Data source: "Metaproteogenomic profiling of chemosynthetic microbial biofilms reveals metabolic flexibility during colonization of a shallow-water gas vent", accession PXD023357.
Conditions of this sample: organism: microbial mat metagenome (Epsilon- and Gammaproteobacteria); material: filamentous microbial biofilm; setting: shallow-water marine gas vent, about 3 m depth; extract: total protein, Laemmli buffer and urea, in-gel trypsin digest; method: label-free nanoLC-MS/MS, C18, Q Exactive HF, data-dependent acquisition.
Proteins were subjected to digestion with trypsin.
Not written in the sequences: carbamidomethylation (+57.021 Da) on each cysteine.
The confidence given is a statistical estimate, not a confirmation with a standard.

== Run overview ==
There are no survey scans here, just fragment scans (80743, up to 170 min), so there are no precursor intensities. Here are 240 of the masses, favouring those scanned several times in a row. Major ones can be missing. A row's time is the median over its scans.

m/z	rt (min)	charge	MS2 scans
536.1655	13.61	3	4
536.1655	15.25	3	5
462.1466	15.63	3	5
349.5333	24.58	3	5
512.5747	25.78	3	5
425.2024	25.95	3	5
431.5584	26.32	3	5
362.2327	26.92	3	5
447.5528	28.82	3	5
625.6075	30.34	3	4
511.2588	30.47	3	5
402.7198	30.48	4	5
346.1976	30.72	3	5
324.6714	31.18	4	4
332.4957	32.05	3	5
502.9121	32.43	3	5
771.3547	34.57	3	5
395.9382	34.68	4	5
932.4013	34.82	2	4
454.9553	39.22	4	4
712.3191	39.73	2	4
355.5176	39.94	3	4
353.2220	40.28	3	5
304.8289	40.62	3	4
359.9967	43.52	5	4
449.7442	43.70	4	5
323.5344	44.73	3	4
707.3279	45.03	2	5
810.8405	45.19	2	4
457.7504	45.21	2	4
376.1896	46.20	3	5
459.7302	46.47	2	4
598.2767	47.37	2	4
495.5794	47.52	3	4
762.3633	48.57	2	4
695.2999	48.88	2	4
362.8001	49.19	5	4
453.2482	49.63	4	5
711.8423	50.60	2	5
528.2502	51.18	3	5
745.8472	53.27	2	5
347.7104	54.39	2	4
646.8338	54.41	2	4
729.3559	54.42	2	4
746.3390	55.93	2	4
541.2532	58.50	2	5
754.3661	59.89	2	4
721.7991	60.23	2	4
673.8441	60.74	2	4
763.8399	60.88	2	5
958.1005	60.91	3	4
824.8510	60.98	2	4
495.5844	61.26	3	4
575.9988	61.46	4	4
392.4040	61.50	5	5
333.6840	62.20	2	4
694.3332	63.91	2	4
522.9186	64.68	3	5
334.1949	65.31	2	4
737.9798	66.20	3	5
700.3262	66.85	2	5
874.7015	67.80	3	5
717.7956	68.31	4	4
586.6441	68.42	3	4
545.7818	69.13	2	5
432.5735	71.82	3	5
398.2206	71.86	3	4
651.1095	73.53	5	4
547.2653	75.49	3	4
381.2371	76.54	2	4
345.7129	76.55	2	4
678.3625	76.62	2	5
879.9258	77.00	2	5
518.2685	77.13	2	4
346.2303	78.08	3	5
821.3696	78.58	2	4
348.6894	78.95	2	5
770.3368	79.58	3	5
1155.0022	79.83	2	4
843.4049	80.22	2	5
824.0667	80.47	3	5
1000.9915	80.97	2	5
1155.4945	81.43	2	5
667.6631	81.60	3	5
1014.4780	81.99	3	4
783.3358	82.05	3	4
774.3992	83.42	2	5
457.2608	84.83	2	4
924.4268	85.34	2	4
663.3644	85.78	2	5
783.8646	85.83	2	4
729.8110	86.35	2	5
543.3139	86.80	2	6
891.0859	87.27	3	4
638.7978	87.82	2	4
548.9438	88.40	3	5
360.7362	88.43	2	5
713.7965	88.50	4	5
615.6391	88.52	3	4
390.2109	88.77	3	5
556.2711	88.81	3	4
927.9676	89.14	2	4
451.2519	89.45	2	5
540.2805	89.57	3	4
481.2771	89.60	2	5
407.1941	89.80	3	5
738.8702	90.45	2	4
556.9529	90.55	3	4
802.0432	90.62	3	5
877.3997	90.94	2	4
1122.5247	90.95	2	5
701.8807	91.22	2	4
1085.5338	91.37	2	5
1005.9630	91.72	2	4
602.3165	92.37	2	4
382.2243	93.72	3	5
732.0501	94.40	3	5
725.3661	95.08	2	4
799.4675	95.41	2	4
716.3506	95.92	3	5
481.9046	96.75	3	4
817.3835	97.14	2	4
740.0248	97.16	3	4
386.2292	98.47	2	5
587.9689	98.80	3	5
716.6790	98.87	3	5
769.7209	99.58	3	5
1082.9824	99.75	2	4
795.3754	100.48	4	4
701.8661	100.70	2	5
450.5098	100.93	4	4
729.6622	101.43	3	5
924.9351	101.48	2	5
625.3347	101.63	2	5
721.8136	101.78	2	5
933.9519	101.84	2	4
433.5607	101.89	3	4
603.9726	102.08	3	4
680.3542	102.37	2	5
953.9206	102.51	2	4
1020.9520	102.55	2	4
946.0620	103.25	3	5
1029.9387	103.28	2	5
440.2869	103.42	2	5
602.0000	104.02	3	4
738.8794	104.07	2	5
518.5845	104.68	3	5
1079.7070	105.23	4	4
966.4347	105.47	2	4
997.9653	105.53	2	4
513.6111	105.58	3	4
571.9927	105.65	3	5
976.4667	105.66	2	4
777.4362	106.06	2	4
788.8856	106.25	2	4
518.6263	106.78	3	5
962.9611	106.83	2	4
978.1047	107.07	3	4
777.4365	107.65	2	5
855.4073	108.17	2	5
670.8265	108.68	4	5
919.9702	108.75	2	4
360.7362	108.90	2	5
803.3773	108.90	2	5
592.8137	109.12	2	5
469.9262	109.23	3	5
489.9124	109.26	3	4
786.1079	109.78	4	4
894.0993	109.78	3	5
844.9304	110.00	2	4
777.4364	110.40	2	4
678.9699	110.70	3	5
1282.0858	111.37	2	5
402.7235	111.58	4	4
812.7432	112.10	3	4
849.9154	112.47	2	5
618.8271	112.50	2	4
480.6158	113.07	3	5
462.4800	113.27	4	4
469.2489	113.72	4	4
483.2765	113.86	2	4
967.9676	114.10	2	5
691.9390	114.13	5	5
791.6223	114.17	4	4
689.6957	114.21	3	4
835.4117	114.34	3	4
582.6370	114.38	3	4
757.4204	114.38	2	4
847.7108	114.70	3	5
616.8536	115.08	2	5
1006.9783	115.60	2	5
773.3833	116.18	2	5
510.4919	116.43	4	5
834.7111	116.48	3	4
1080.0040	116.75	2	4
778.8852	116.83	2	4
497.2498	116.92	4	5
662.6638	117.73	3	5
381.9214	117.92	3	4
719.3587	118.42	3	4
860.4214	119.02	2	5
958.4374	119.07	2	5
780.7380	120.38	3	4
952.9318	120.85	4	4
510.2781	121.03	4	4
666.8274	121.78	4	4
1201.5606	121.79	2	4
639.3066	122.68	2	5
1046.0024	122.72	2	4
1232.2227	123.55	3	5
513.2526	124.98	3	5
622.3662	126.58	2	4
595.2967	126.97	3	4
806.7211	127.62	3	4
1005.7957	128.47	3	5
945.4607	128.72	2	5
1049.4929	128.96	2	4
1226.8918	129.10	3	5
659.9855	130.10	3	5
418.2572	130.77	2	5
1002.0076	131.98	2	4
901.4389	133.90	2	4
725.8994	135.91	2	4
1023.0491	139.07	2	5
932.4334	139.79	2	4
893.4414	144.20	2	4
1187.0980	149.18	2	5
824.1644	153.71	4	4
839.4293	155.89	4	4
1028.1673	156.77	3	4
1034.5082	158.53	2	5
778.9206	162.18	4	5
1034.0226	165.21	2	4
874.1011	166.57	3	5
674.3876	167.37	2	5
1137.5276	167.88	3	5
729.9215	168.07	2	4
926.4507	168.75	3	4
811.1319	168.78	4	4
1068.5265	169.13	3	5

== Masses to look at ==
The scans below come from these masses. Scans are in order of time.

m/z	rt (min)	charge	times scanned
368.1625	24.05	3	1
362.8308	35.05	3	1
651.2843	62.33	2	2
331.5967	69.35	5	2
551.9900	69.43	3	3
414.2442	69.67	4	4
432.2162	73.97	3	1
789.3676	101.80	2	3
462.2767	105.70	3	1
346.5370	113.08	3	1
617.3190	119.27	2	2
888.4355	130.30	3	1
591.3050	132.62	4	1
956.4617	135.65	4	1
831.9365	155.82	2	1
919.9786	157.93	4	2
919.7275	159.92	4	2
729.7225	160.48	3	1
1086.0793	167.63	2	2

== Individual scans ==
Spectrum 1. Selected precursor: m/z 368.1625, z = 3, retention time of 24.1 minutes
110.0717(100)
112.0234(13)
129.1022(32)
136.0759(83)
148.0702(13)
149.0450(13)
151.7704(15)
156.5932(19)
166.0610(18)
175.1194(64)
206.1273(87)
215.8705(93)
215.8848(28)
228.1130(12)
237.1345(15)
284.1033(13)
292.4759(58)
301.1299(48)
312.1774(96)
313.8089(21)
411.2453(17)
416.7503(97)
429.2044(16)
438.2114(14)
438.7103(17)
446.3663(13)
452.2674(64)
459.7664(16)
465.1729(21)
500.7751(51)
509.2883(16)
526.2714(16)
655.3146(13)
Identified fragments: imm H at 110.0717, imm Y at 136.0759, y(2)++ at 156.5932, y(1) at 175.1194, y(3)++ at 206.1273, internal VH at 237.1345, b(2) at 301.1299, y(2) at 312.1774, y(7)+++ at 313.8089, y(3) at 411.2453, y(4) at 526.2714, y(5) at 655.3146
Peptide call: YHM(+15.99)EDVHR
Certainty: secure
Other candidates: -

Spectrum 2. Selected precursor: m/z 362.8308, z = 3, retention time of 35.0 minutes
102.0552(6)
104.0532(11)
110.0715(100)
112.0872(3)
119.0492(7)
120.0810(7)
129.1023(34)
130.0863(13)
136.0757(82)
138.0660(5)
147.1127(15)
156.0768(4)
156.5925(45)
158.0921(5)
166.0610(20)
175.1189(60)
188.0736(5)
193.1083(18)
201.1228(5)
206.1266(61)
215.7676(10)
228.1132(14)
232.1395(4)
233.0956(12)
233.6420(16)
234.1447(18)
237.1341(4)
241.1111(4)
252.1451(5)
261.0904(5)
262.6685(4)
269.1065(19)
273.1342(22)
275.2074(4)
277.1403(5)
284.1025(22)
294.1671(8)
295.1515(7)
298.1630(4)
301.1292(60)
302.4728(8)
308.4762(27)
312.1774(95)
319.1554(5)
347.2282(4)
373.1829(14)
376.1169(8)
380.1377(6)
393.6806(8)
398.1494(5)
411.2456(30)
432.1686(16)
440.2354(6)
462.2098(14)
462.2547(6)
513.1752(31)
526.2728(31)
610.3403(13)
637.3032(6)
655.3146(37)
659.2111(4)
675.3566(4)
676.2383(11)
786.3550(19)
Relative to scan 1, the neutral mass is about 16.00 Da lighter. Recurring here: that scan's b(2), y(1), y(2), y(2)++, y(3), y(3)++, y(4) and y(5). Moved by the same mass, divided by the ion's charge: that scan's y(7)+++ to 308.4762.
Identified fragments: imm E at 102.0552, imm M at 104.0532, imm H at 110.0715, imm R-NH3 at 112.0872, imm Y at 136.0757, y(2)++ at 156.5925, y(1)-NH3 at 158.0921, y(1) at 175.1189, y(3)++ at 206.1266, internal ME-CO at 233.0956, internal VH at 237.1341, internal HM-CO at 241.1111, internal ME at 261.0904, internal HM at 269.1065, a(2) at 273.1342, y(2)-H2O at 294.1671, y(2)-NH3 at 295.1515, b(2) at 301.1292, y(7)+++ at 308.4762, y(2) at 312.1774, y(5)-H2O++ at 319.1554, internal MED at 376.1169, internal HME-H2O at 380.1377, y(6)++ at 393.6806, internal HME at 398.1494, y(3) at 411.2456, b(3) at 432.1686, y(7)++ at 462.2098, internal HMED at 513.1752, y(4) at 526.2728, y(5)-H2O at 637.3032, y(5) at 655.3146, b(5) at 676.2383, y(6) at 786.3550
Peptide call: YHMEDVHR
Certainty: secure
Other candidates: -

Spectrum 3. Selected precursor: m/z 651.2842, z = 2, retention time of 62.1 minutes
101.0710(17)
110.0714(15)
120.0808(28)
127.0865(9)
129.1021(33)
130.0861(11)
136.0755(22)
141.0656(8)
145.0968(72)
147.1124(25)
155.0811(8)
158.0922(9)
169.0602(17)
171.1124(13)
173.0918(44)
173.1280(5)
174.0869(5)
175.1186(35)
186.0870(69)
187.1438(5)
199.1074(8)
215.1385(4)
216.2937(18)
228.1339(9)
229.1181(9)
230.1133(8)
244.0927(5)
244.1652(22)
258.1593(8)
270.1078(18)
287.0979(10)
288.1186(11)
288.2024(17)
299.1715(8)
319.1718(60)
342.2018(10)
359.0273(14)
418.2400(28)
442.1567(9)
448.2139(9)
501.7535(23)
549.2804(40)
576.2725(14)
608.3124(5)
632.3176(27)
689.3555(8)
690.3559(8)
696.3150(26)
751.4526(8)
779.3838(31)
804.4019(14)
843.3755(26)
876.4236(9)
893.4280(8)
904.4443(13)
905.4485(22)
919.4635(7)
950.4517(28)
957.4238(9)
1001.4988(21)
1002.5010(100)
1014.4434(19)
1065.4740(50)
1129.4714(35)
Identified fragments: imm F at 120.0808, a(2) at 145.0968, b(2)-H2O at 155.0811, y(1)-NH3 at 158.0922, b(2) at 173.0918, y(1) at 175.1186, internal ADG at 244.0927, b(3)-H2O at 270.1078, internal DGN at 287.0979, b(3) at 288.1186, y(3) at 319.1718, y(4) at 418.2400, b(5)-NH3 at 442.1567, y(5) at 549.2804, y(6)-CH4SO at 632.3176, y(6) at 696.3150, y(7)-CH4SO at 779.3838, y(7) at 843.3755, y(8)-CH4SO at 893.4280, y(9)-CH4SO at 950.4517, y(8) at 957.4238, y(9) at 1014.4434, y(10)-CH4SO at 1065.4740, y(10) at 1129.4714
Peptide call: TADGNFM(+15.99)MVGSR
Certainty: probable
Other candidates: -

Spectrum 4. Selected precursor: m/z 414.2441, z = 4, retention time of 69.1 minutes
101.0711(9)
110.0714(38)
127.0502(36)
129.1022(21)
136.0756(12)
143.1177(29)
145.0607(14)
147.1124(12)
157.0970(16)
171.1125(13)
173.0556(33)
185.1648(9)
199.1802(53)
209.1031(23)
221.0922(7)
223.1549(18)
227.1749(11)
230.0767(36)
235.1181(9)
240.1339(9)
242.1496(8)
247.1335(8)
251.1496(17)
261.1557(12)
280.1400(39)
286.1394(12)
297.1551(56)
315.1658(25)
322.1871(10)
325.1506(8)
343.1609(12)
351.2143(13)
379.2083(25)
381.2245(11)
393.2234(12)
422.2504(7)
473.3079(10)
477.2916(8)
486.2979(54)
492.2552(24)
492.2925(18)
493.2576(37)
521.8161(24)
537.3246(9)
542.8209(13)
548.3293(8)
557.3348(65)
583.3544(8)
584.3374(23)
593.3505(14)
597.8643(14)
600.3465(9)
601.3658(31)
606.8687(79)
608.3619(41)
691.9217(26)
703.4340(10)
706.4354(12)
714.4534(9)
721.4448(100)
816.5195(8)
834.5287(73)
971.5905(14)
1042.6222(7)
Identified fragments: imm H at 110.0714, a(2) at 129.1022, internal GL-CO at 143.1177, internal GD-CO at 145.0607, y(1) at 147.1124, b(2) at 157.0970, internal GL at 171.1125, internal GD at 173.0556, internal II-CO at 199.1802, internal AH at 209.1031, internal HI-CO at 223.1549, internal II at 227.1749, internal GDG at 230.0767, internal PH at 235.1181, internal VAA at 242.1496, internal HI at 251.1496, internal AAH at 280.1400, internal DGL at 286.1394, internal AHI at 322.1871, internal GDGL at 343.1609, internal VAAH at 379.2083, y(3) at 381.2245, internal AAHI at 393.2234, y(8)++ at 486.2979, y(9)++ at 521.8161, y(4) at 537.3246, y(10)++ at 557.3348, y(11)++ at 606.8687, y(5) at 608.3619, y(13)++ at 691.9217, y(6) at 721.4448, y(7) at 834.5287, y(8) at 971.5905, y(9) at 1042.6222
Peptide call: VGDGLVAAHIIARPHK
Certainty: secure
Other candidates: -

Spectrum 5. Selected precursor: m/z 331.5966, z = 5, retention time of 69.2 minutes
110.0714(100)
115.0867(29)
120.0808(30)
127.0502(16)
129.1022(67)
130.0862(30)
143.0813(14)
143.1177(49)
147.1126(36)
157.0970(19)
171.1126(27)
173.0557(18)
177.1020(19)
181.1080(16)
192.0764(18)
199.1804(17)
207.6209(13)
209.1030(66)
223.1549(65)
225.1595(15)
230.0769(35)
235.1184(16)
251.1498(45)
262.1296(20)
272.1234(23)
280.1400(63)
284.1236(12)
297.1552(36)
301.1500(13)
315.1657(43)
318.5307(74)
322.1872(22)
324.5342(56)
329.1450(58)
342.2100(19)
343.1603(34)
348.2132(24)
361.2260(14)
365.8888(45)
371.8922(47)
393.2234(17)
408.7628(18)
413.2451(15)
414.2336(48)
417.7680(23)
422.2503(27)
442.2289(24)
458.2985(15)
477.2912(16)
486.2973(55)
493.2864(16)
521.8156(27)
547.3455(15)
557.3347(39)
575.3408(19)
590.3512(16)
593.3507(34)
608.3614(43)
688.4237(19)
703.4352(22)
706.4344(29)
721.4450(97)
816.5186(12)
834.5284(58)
Same neutral mass as scan 4, in a different charge state and at about the same time. Recurring here: scan 4's b(2), y(1), y(5), y(6), y(7), y(8)++, y(9)++ and y(10)++.
Identified fragments: imm H at 110.0714, internal AA-CO at 115.0867, a(2) at 129.1022, y(1)-NH3 at 130.0862, internal AA at 143.0813, internal GL-CO at 143.1177, y(1) at 147.1126, b(2) at 157.0970, internal GL at 171.1126, internal GD at 173.0557, internal AH-CO at 181.1080, internal AH at 209.1030, internal HI-CO at 223.1549, internal GDG at 230.0769, internal PH at 235.1184, internal HI at 251.1498, b(3) at 272.1234, internal AAH at 280.1400, a(4) at 301.1500, internal AHI at 322.1872, y(8)+++ at 324.5342, b(4) at 329.1450, internal GDGL at 343.1603, y(9)+++ at 348.2132, y(6)++ at 361.2260, y(10)+++ at 371.8922, internal AAHI at 393.2234, a(5) at 414.2336, y(7)++ at 417.7680, b(5) at 442.2289, y(8)++ at 486.2973, y(9)++ at 521.8156, y(10)++ at 557.3347, y(5) at 608.3614, y(6) at 721.4450, y(7) at 834.5284
Peptide call: VGDGLVAAHIIARPHK
Certainty: secure
Other candidates: -

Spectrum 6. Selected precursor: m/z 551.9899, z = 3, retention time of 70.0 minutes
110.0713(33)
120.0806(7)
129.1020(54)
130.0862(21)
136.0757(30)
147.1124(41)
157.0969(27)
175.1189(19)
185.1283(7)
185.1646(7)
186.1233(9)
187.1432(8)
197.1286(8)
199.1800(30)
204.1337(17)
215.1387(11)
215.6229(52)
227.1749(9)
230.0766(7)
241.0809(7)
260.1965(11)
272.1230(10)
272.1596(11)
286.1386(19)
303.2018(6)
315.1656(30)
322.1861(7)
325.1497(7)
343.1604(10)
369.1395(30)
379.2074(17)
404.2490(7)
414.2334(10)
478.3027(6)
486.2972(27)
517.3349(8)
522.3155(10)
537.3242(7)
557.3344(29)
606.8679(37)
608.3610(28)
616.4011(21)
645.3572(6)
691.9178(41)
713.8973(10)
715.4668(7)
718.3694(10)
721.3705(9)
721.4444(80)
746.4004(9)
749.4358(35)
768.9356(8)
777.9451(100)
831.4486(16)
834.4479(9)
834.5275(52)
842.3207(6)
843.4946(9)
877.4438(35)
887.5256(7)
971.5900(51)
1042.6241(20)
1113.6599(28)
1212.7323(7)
Same neutral mass as scan 4, in a different charge state. Shared peaks include scan 4's y(6), y(7), y(8), y(8)++, y(9), y(10)++, y(11)++ and y(13)++.
Identified fragments: imm H at 110.0713, a(2) at 129.1020, y(1)-NH3 at 130.0862, y(1) at 147.1124, b(2) at 157.0969, internal IA at 185.1283, internal II-CO at 199.1800, internal II at 227.1749, internal GDG at 230.0766, b(3) at 272.1230, internal DGL at 286.1386, internal AHI at 322.1861, internal GDGL at 343.1604, internal VAAH at 379.2074, y(8)++ at 486.2972, y(4) at 537.3242, y(10)++ at 557.3344, y(11)++ at 606.8679, y(5) at 608.3610, y(13)++ at 691.9178, y(6) at 721.4444, y(14)++ at 749.4358, y(15)-H2O++ at 768.9356, y(15)++ at 777.9451, y(7) at 834.5275, y(8) at 971.5900, y(9) at 1042.6241, y(10) at 1113.6599, y(11) at 1212.7323
Peptide call: VGDGLVAAHIIARPHK
Certainty: secure
Other candidates: -

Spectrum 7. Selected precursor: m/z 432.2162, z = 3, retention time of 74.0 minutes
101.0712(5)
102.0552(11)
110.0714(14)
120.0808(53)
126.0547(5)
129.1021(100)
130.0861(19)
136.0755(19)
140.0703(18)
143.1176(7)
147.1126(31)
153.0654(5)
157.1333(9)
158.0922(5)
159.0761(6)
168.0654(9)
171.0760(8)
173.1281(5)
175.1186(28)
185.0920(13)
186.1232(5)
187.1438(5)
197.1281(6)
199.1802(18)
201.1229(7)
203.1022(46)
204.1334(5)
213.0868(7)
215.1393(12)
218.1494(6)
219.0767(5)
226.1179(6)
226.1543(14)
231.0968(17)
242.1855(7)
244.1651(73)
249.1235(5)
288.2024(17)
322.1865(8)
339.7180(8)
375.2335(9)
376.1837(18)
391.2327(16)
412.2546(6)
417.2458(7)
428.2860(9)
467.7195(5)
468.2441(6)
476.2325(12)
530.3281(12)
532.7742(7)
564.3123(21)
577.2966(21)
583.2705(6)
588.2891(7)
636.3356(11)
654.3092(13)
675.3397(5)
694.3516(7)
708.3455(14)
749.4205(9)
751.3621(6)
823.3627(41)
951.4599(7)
Identified fragments: imm E at 102.0552, imm F at 120.0808, y(1)-H2O at 129.1021, y(1)-NH3 at 130.0861, y(1) at 147.1126, a(2) at 203.1022, b(2)-H2O at 213.0868, y(2)-H2O at 226.1543, b(2) at 231.0968, internal LK at 242.1855, y(2) at 244.1651, y(3) at 391.2327, y(8)-NH3++ at 467.7195, y(8)++ at 476.2325, y(9)++ at 532.7742, y(5) at 577.2966, y(10)-H2O++ at 588.2891, y(7) at 823.3627, y(8) at 951.4599
Peptide call: TELKDMGEFPK
Certainty: secure
Other candidates: -

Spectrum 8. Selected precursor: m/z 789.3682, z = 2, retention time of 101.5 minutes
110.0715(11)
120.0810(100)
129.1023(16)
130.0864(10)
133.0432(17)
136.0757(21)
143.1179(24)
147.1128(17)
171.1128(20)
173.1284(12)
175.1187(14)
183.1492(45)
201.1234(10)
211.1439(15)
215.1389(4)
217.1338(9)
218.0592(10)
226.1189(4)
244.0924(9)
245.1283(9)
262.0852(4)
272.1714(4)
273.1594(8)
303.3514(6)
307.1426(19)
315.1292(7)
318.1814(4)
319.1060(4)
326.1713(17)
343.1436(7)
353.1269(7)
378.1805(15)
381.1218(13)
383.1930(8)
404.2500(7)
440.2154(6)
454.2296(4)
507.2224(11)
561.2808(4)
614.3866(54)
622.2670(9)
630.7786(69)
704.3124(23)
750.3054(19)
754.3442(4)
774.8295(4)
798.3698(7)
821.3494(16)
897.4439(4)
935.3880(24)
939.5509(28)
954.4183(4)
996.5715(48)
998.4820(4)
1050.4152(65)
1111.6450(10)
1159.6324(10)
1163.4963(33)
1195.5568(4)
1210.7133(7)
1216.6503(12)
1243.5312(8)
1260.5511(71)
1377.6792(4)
Identified fragments: imm F at 120.0810, y(1)-H2O at 129.1023, y(1)-NH3 at 130.0864, imm C(cam) at 133.0432, a(2) at 143.1179, y(1) at 147.1128, b(2) at 171.1128, internal PI-CO at 183.1492, internal PI at 211.1439, internal FP-CO at 217.1338, internal NE at 244.0924, internal FP at 245.1283, y(2) at 307.1426, internal ANE at 315.1292, b(3) at 318.1814, internal PID at 326.1713, y(3) at 378.1805, internal PIDN at 440.2154, y(4) at 507.2224, y(11)-NH3++ at 622.2670, y(11)++ at 630.7786, y(12)++ at 704.3124, y(6) at 750.3054, y(7) at 821.3494, y(8) at 935.3880, y(9) at 1050.4152, y(10) at 1163.4963, y(11)-NH3 at 1243.5312, y(11) at 1260.5511
Peptide call: GIFPIDNANEEACK
Certainty: secure
Other candidates: -

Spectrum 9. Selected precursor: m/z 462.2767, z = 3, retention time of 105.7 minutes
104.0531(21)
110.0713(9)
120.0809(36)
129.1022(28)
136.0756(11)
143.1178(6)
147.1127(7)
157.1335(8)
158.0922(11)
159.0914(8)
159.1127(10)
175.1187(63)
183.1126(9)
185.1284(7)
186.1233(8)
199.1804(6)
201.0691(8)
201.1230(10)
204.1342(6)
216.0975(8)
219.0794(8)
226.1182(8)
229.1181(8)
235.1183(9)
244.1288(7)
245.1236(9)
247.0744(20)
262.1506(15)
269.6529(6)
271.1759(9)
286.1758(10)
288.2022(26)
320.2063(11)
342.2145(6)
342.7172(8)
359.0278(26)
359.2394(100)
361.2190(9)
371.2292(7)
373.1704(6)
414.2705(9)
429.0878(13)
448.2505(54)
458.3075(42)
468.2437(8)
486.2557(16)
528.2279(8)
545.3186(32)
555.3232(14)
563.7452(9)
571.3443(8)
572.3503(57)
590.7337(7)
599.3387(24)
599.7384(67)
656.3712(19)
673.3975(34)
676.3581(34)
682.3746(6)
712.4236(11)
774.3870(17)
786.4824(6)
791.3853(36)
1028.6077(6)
Identified fragments: internal AL-CO at 157.1335, y(1)-NH3 at 158.0922, y(1) at 175.1187, internal AL at 185.1284, a(2) at 201.1230, internal TN at 216.0975, b(2) at 229.1181, b(4)-NH3++ at 235.1183, internal DK at 244.1288, y(2)-NH3 at 271.1759, y(2) at 288.2022, y(3)-NH3 at 342.2145, y(3) at 359.2394, internal KEL at 371.2292, internal DKE at 373.1704, y(4) at 458.3075, b(4)-H2O at 468.2437, b(4) at 486.2557, y(5)-NH3 at 555.3232, a(5) at 571.3443, y(5) at 572.3503, b(5) at 599.3387, y(6)-NH3 at 656.3712, y(6) at 673.3975, b(6) at 712.4236, y(7) at 786.4824, y(9) at 1028.6077
Peptide call: LDKELLTNVALR
Certainty: secure
Other candidates: -

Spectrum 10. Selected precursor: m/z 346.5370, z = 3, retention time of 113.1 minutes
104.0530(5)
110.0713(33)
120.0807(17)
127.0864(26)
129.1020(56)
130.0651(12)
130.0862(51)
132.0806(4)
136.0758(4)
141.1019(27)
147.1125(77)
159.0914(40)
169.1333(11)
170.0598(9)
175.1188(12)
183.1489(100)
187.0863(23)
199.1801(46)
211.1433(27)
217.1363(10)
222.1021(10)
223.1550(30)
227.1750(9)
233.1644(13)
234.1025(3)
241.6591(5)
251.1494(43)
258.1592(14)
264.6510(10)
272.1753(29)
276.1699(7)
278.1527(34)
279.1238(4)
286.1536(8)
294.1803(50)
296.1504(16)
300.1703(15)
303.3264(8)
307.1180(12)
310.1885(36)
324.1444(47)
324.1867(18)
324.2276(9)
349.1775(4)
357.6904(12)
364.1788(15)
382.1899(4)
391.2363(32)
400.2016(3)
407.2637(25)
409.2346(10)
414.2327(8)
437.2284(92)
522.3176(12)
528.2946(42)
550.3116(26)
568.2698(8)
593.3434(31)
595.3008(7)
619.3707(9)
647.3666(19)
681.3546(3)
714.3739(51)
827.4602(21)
Identified fragments: imm M at 104.0530, imm H at 110.0713, y(1)-H2O at 129.1020, y(1)-NH3 at 130.0862, y(1) at 147.1125, imm W at 159.0914, a(2) at 183.1489, internal IL-CO at 199.1801, b(2) at 211.1433, internal HI-CO at 223.1550, internal IL at 227.1750, internal HI at 251.1494, y(4)++ at 264.6510, internal LW-CO at 272.1753, y(2) at 278.1527, internal WH-CO at 296.1504, internal LW at 300.1703, internal WH at 324.1444, b(5)++ at 324.1867, b(3) at 324.2276, y(5)-NH3++ at 349.1775, y(5)++ at 357.6904, internal HIM at 382.1899, y(3) at 391.2363, y(6)++ at 414.2327, internal LWH at 437.2284, y(4) at 528.2946, internal ILWH at 550.3116, internal WHIM at 568.2698, a(5) at 619.3707, b(5) at 647.3666, y(5) at 714.3739, y(6) at 827.4602
Peptide call: PILWHIMK
Certainty: secure
Other candidates: -

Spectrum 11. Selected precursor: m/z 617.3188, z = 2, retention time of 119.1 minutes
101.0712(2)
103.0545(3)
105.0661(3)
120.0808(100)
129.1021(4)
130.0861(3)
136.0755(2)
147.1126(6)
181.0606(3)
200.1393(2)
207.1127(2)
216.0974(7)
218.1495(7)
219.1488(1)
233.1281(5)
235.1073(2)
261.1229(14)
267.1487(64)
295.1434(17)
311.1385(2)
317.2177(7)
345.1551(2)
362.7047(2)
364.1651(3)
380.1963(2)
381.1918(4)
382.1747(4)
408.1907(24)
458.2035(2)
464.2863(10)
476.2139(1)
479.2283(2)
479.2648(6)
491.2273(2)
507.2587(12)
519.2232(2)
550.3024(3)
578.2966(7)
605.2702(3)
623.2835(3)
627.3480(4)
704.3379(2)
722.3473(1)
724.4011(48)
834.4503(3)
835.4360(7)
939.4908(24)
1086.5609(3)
Identified fragments: imm Q at 101.0712, imm F at 120.0808, y(1)-H2O at 129.1021, y(1)-NH3 at 130.0861, imm Y at 136.0755, y(1) at 147.1126, y(2)-H2O at 200.1393, internal FS-CO at 207.1127, internal SQ at 216.0974, y(2) at 218.1495, internal PY-CO at 233.1281, internal FS at 235.1073, internal PY at 261.1229, a(2) at 267.1487, b(2) at 295.1434, internal YF at 311.1385, y(3) at 317.2177, y(6)++ at 362.7047, b(3)-H2O at 364.1651, b(3) at 382.1747, internal PYF at 408.1907, y(4) at 464.2863, internal SQPY at 476.2139, internal PYFV at 507.2587, internal PYFVA at 578.2966, y(5) at 627.3480, y(6) at 724.4011, y(7)-NH3 at 835.4360, y(8) at 939.4908, y(9) at 1086.5609
Peptide call: FFSQPYFVAK
Certainty: secure
Other candidates: -

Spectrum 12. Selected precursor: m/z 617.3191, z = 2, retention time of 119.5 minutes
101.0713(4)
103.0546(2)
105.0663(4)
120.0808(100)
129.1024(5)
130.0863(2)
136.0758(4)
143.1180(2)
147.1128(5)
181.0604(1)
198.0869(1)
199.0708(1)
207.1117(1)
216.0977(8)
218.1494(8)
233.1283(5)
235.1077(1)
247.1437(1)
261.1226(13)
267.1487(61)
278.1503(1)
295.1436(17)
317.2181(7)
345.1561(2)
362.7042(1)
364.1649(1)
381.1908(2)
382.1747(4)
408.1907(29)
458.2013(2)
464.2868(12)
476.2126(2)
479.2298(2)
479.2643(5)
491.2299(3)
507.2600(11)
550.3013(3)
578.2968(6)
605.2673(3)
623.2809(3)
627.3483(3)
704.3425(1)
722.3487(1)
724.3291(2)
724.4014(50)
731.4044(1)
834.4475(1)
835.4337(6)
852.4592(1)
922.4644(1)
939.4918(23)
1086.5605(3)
Same precursor as scan 11 and at about the same time. Shared peaks include that scan's y(2), y(3), y(4), y(5), y(6), y(6)++, y(8) and y(9).
Identified fragments: imm Q at 101.0713, imm F at 120.0808, y(1)-H2O at 129.1024, y(1)-NH3 at 130.0863, imm Y at 136.0758, y(1) at 147.1128, internal SQ-H2O at 198.0869, internal FS-CO at 207.1117, internal SQ at 216.0977, y(2) at 218.1494, internal PY-CO at 233.1283, internal FS at 235.1077, internal FV at 247.1437, internal PY at 261.1226, a(2) at 267.1487, b(2) at 295.1436, y(3) at 317.2181, y(6)++ at 362.7042, b(3)-H2O at 364.1649, b(3) at 382.1747, internal PYF at 408.1907, y(4) at 464.2868, internal SQPY at 476.2126, internal PYFV at 507.2600, internal PYFVA at 578.2968, y(5) at 627.3483, y(6) at 724.4014, y(7)-NH3 at 835.4337, y(7) at 852.4592, y(8)-NH3 at 922.4644, y(8) at 939.4918, y(9) at 1086.5605
Peptide call: FFSQPYFVAK
Certainty: secure
Other candidates: -

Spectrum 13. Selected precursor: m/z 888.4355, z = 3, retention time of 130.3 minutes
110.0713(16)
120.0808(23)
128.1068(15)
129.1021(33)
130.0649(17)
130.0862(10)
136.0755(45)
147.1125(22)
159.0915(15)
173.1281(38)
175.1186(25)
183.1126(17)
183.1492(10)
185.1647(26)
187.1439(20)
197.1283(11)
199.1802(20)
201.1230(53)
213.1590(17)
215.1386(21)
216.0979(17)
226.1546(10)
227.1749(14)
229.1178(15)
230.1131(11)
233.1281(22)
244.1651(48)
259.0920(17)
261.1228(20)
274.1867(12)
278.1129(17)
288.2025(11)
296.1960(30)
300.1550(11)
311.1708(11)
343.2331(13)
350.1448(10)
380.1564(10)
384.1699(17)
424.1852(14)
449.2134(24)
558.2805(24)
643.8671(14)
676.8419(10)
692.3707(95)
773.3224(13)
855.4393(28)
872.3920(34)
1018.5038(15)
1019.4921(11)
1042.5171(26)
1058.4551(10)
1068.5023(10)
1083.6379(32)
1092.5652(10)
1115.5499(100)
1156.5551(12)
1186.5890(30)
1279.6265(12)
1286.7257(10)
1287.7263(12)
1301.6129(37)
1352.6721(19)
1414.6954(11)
Identified fragments: imm H at 110.0713, y(1)-H2O at 129.1021, y(1)-NH3 at 130.0862, imm Y at 136.0755, y(1) at 147.1125, a(2) at 173.1281, b(2)-H2O at 183.1126, internal TI-CO at 187.1439, internal VP at 197.1283, internal II-CO at 199.1802, b(2) at 201.1230, internal TI at 215.1386, y(2)-H2O at 226.1546, internal II at 227.1749, internal ID at 229.1178, internal PY-CO at 233.1281, y(2) at 244.1651, internal EE at 259.0920, internal PY at 261.1228, internal NY at 278.1129, b(3)-H2O at 296.1960, internal IDA at 300.1550, y(3) at 343.2331, internal PHD at 350.1448, internal PYY at 424.1852, internal PHDV at 449.2134, y(9)++ at 558.2805, y(6) at 692.3707, internal PYYPHD at 773.3224, y(7) at 855.4393, y(8) at 1018.5038, y(9) at 1115.5499, y(10) at 1186.5890, y(11) at 1301.6129, y(12) at 1414.6954
Peptide call: VTIINYE(+14.02)GSEEIDAPYYPHDVPK
Certainty: outside chance
Other candidates: VTIINYEGSEE(+14.02)IDAPYYPHDVPK (outside chance); VTIINYEGSE(+14.02)EIDAPYYPHDVPK (outside chance)

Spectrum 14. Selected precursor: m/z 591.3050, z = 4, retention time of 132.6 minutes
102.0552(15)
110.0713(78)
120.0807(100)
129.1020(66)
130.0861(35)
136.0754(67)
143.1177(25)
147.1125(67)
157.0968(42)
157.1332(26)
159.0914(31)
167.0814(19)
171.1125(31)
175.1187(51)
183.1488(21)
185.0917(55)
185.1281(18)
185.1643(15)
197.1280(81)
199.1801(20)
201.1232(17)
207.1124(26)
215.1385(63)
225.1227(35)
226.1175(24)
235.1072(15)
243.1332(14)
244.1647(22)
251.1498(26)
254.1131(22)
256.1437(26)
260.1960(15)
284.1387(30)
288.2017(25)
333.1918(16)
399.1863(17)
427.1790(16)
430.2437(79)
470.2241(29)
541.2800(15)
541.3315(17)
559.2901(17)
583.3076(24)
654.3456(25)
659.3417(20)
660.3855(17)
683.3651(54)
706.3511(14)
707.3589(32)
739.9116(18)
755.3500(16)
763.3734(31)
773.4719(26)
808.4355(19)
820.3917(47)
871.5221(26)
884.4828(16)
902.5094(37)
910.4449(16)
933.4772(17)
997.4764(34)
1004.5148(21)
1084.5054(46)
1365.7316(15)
Identified fragments: a(1) at 102.0552, imm H at 110.0713, y(1) at 175.1187, a(2) at 215.1385, b(2)-H2O at 225.1227, b(2) at 243.1332, b(5)-H2O at 470.2241, y(5) at 660.3855, y(11)++ at 683.3651, internal PQTHEL at 706.3511, y(18)+++ at 707.3589, y(12)++ at 739.9116, y(6) at 773.4719, y(13)++ at 808.4355, y(7) at 902.5094, b(9) at 997.4764, y(11) at 1365.7316
Peptide call: EIGTSCVHLPQTHELIQLMR
Certainty: probable
Other candidates: -

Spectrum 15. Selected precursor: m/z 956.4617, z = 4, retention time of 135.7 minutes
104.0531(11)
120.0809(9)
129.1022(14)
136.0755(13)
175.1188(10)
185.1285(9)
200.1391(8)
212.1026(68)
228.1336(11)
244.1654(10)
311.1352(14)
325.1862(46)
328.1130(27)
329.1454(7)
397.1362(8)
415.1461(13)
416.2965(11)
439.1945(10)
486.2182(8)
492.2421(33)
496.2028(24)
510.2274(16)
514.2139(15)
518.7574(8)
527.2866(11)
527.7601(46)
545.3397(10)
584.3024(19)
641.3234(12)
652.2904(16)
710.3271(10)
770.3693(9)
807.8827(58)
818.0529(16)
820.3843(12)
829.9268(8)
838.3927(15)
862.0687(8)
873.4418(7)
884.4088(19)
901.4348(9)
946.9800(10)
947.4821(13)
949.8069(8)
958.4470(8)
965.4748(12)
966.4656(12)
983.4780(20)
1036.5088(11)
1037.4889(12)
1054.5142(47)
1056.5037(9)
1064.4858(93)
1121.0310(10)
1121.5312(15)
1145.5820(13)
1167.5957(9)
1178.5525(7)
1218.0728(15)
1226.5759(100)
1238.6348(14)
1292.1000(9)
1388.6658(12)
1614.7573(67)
Identified fragments: nothing assigned
Peptide call: unidentified

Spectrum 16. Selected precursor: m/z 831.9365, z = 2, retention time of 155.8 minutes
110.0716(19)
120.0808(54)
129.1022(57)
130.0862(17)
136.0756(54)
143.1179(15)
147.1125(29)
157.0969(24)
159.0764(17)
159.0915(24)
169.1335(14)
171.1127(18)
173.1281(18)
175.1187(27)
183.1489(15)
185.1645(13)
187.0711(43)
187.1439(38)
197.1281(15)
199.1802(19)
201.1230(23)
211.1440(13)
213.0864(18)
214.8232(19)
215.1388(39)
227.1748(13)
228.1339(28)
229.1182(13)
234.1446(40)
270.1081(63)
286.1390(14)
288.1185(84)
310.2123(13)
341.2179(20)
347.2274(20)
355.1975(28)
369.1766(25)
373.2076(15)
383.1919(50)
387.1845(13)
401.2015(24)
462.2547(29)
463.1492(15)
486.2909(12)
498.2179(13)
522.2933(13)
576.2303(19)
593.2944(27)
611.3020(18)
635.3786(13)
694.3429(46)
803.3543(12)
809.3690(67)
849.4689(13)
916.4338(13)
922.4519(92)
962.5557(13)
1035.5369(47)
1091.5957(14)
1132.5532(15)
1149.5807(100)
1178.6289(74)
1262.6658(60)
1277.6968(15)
Identified fragments: y(1)-H2O at 129.1022, y(1)-NH3 at 130.0862, y(1) at 147.1125, a(2) at 159.0764, internal IS-CO at 173.1281, b(2) at 187.0711, internal TL-CO at 187.1439, internal TL-H2O at 197.1281, internal LL-CO at 199.1802, internal IS at 201.1230, internal TL at 215.1388, internal LL at 227.1748, internal LN at 228.1339, internal LN(+0.98) at 229.1182, y(2) at 234.1446, b(3)-H2O at 270.1081, b(3) at 288.1185, internal LLN at 341.2179, y(3) at 347.2274, a(4) at 373.2076, b(4)-H2O at 383.1919, b(4) at 401.2015, y(4) at 462.2547, internal N(+0.98)TMD at 463.1492, y(5) at 593.2944, b(6)-NH3 at 611.3020, y(6) at 694.3429, y(7) at 809.3690, y(8) at 922.4519, y(9) at 1035.5369, y(10)-NH3 at 1132.5532, y(10) at 1149.5807, y(11) at 1262.6658
Peptide call: GETLLNLLN(+0.98)TMDISK
Certainty: secure
Other candidates: -

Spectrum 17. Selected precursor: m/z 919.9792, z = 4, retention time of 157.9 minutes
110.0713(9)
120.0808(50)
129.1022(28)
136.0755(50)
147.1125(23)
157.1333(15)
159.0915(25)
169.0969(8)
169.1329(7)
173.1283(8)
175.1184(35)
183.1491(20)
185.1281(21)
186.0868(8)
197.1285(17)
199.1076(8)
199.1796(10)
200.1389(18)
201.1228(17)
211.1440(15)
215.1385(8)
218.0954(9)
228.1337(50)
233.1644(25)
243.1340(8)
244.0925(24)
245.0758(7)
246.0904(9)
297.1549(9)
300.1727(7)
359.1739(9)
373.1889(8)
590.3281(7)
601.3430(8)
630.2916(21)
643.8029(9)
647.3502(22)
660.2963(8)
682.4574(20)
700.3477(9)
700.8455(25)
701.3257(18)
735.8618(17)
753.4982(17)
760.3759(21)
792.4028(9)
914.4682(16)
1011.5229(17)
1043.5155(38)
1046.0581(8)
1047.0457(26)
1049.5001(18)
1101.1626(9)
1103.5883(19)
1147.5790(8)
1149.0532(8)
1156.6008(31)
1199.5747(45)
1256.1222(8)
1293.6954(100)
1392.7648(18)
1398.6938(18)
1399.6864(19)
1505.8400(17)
Identified fragments: imm H at 110.0713, imm F at 120.0808, y(1)-H2O at 129.1022, y(1) at 147.1125, a(2) at 157.1333, imm W at 159.0915, b(2) at 185.1281, internal CVI at 373.1889, y(5) at 590.3281, y(11)++ at 647.3502, y(11) at 1293.6954, y(12) at 1392.7648, y(13) at 1505.8400
Peptide call: AIRPFPTNEIN(+0.98)EALAGSECVIVPEHNIIGWLSK at M+1
Certainty: outside chance
Other candidates: AIRPFPTN(+0.98)EINEALAGSECVIVPEHNIIGWLSK at M+1 (outside chance); AIRPFPTNEINEALAGSECVIVPEHNIIGWLSK at M+2 (outside chance)

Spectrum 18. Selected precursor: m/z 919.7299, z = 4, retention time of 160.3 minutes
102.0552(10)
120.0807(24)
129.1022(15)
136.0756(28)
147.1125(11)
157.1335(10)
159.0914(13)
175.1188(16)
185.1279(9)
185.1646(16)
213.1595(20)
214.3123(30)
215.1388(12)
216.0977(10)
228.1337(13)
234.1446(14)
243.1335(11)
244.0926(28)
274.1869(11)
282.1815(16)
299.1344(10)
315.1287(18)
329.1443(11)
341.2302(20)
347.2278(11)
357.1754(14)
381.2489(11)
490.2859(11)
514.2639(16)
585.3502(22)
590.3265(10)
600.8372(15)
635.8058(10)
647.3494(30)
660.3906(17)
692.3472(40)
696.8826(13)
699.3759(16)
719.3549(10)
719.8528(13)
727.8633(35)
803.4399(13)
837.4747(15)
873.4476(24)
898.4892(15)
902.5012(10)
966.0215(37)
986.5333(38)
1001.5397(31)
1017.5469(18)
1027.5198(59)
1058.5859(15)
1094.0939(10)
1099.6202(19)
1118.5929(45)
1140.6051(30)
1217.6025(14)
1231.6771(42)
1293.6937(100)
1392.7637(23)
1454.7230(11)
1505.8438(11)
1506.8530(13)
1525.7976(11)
Identified fragments: imm E at 102.0552, imm F at 120.0807, y(1)-H2O at 129.1022, y(1) at 147.1125, a(2) at 157.1335, imm W at 159.0914, b(2) at 185.1279, internal VI-CO at 185.1646, internal VI at 213.1595, internal EI-CO at 215.1388, internal AGS at 216.0977, internal IN at 228.1337, y(2) at 234.1446, internal EI at 243.1335, internal NE at 244.0926, internal NEA at 315.1287, b(3) at 341.2302, y(3) at 347.2278, internal EIN at 357.1754, b(9)++ at 514.2639, b(5) at 585.3502, y(5) at 590.3265, y(11)++ at 647.3494, b(12)++ at 692.3472, y(12)++ at 696.8826, b(13)-NH3++ at 719.3549, b(13)-NH3++ isotope at 719.8528, b(13)++ at 727.8633, b(9) at 1027.5198, b(10) at 1140.6051, y(11) at 1293.6937, y(12) at 1392.7637, b(13) at 1454.7230, y(13) at 1505.8438, y(13) isotope at 1506.8530
Peptide call: AIRPFPTN(+0.98)EINEALAGSECVIVPEHNIIGWLSK
Certainty: probable
Other candidates: -

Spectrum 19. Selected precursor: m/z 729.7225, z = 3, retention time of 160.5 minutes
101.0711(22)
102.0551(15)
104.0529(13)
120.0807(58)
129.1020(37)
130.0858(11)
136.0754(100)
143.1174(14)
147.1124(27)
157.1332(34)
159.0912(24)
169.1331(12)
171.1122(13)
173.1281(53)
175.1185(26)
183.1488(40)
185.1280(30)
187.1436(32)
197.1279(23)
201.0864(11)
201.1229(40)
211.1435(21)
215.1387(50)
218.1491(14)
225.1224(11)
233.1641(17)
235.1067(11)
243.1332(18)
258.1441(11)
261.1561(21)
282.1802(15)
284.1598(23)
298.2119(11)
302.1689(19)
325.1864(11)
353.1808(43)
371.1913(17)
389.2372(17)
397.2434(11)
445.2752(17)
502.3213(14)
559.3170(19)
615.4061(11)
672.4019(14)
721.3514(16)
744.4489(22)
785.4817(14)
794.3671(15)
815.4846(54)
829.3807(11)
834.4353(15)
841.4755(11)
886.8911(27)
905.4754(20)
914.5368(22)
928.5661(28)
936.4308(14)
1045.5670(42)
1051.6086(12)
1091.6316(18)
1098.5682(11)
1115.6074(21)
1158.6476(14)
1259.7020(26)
Identified fragments: imm Q at 101.0711, a(1) at 102.0551, imm M at 104.0529, imm F at 120.0807, y(1)-H2O at 129.1020, y(1)-NH3 at 130.0858, y(1) at 147.1124, imm W at 159.0912, a(2) at 215.1387, b(2)-H2O at 225.1224, b(2) at 243.1332, y(2) at 261.1561, internal PLA at 282.1802, internal LAL at 298.2119, b(3)-H2O at 353.1808, b(3) at 371.1913, y(6) at 721.3514, y(7) at 834.4353, y(8)-CH4SO at 841.4755, y(8) at 905.4754, y(10)-CH4SO at 1051.6086, y(10) at 1115.6074
Peptide call: ELQFPIWGTPLALAM(+15.99)IENK
Certainty: probable
Other candidates: -
Apparently also in the isolation window: TVTLMELINNIAK [z=2] - b(2) at 201.1229, y(2) at 218.1491, b(3) at 302.1689, y(4) at 445.2752, y(5) at 559.3170, y(6) at 672.4019, y(7) at 785.4817, y(9) at 1045.5670, y(10) at 1158.6476, y(11) at 1259.7020

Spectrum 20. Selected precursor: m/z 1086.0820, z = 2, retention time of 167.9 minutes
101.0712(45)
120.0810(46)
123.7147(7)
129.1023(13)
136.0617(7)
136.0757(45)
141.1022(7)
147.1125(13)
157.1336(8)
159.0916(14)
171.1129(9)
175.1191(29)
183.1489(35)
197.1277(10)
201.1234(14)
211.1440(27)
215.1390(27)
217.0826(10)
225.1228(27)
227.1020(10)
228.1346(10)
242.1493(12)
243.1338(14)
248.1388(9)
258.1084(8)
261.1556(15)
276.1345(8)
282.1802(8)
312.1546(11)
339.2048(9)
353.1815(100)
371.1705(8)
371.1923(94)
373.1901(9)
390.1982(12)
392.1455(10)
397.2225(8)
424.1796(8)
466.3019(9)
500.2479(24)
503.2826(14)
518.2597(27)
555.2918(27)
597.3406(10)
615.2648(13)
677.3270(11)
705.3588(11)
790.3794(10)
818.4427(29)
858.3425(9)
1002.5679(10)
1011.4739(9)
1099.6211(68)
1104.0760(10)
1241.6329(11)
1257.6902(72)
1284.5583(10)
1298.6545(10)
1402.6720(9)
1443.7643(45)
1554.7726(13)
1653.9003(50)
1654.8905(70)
Against scan 19, the neutral mass is about 16.00 Da lighter. The peaks in common include scan 19's b(2), b(3), y(1) and y(2). Shifted by that mass: scan 19's y(6) to 705.3588, y(7) to 818.4427, y(10) to 1099.6211.
Identified fragments: imm Q at 101.0712, imm F at 120.0810, y(1)-H2O at 129.1023, y(1) at 147.1125, imm W at 159.0916, internal PI-CO at 183.1489, internal PI at 211.1440, a(2) at 215.1390, b(2)-H2O at 225.1228, internal LQ at 242.1493, b(2) at 243.1338, internal QF-CO at 248.1388, y(2) at 261.1556, internal QF at 276.1345, internal PLA at 282.1802, b(3)-H2O at 353.1815, b(3) at 371.1923, y(3) at 390.1982, internal PIW at 397.2225, internal PLALA at 466.3019, b(4)-H2O at 500.2479, y(4) at 503.2826, b(4) at 518.2597, internal PIWGT at 555.2918, internal PLALAM at 597.3406, y(6) at 705.3588, y(7) at 818.4427, y(9) at 1002.5679, y(10) at 1099.6211, y(12) at 1257.6902, y(13) at 1443.7643, y(15) at 1653.9003, y(15) isotope at 1654.8905
Peptide call: ELQFPIWGTPLALAMIENK
Certainty: secure
Other candidates: -

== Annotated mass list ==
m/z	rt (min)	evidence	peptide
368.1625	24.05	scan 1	YHM(+15.99)EDVHR
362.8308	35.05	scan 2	YHMEDVHR
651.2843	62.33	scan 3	TADGNFM(+15.99)MVGSR
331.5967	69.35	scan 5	VGDGLVAAHIIARPHK
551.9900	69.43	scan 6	VGDGLVAAHIIARPHK
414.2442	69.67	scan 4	VGDGLVAAHIIARPHK
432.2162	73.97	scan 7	TELKDMGEFPK
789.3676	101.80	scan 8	GIFPIDNANEEACK
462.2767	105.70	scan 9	LDKELLTNVALR
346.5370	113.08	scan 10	PILWHIMK
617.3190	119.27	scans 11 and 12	FFSQPYFVAK
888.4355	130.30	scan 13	VTIINYE(+14.02)GSEEIDAPYYPHDVPK (site uncertain)
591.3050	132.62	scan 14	EIGTSCVHLPQTHELIQLMR
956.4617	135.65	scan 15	unknown
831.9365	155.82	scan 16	GETLLNLLN(+0.98)TMDISK
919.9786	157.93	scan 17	AIRPFPTNEIN(+0.98)EALAGSECVIVPEHNIIGWLSK at M+1 (only a guess)
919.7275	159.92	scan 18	AIRPFPTN(+0.98)EINEALAGSECVIVPEHNIIGWLSK
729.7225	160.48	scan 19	ELQFPIWGTPLALAM(+15.99)IENK
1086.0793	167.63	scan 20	ELQFPIWGTPLALAMIENK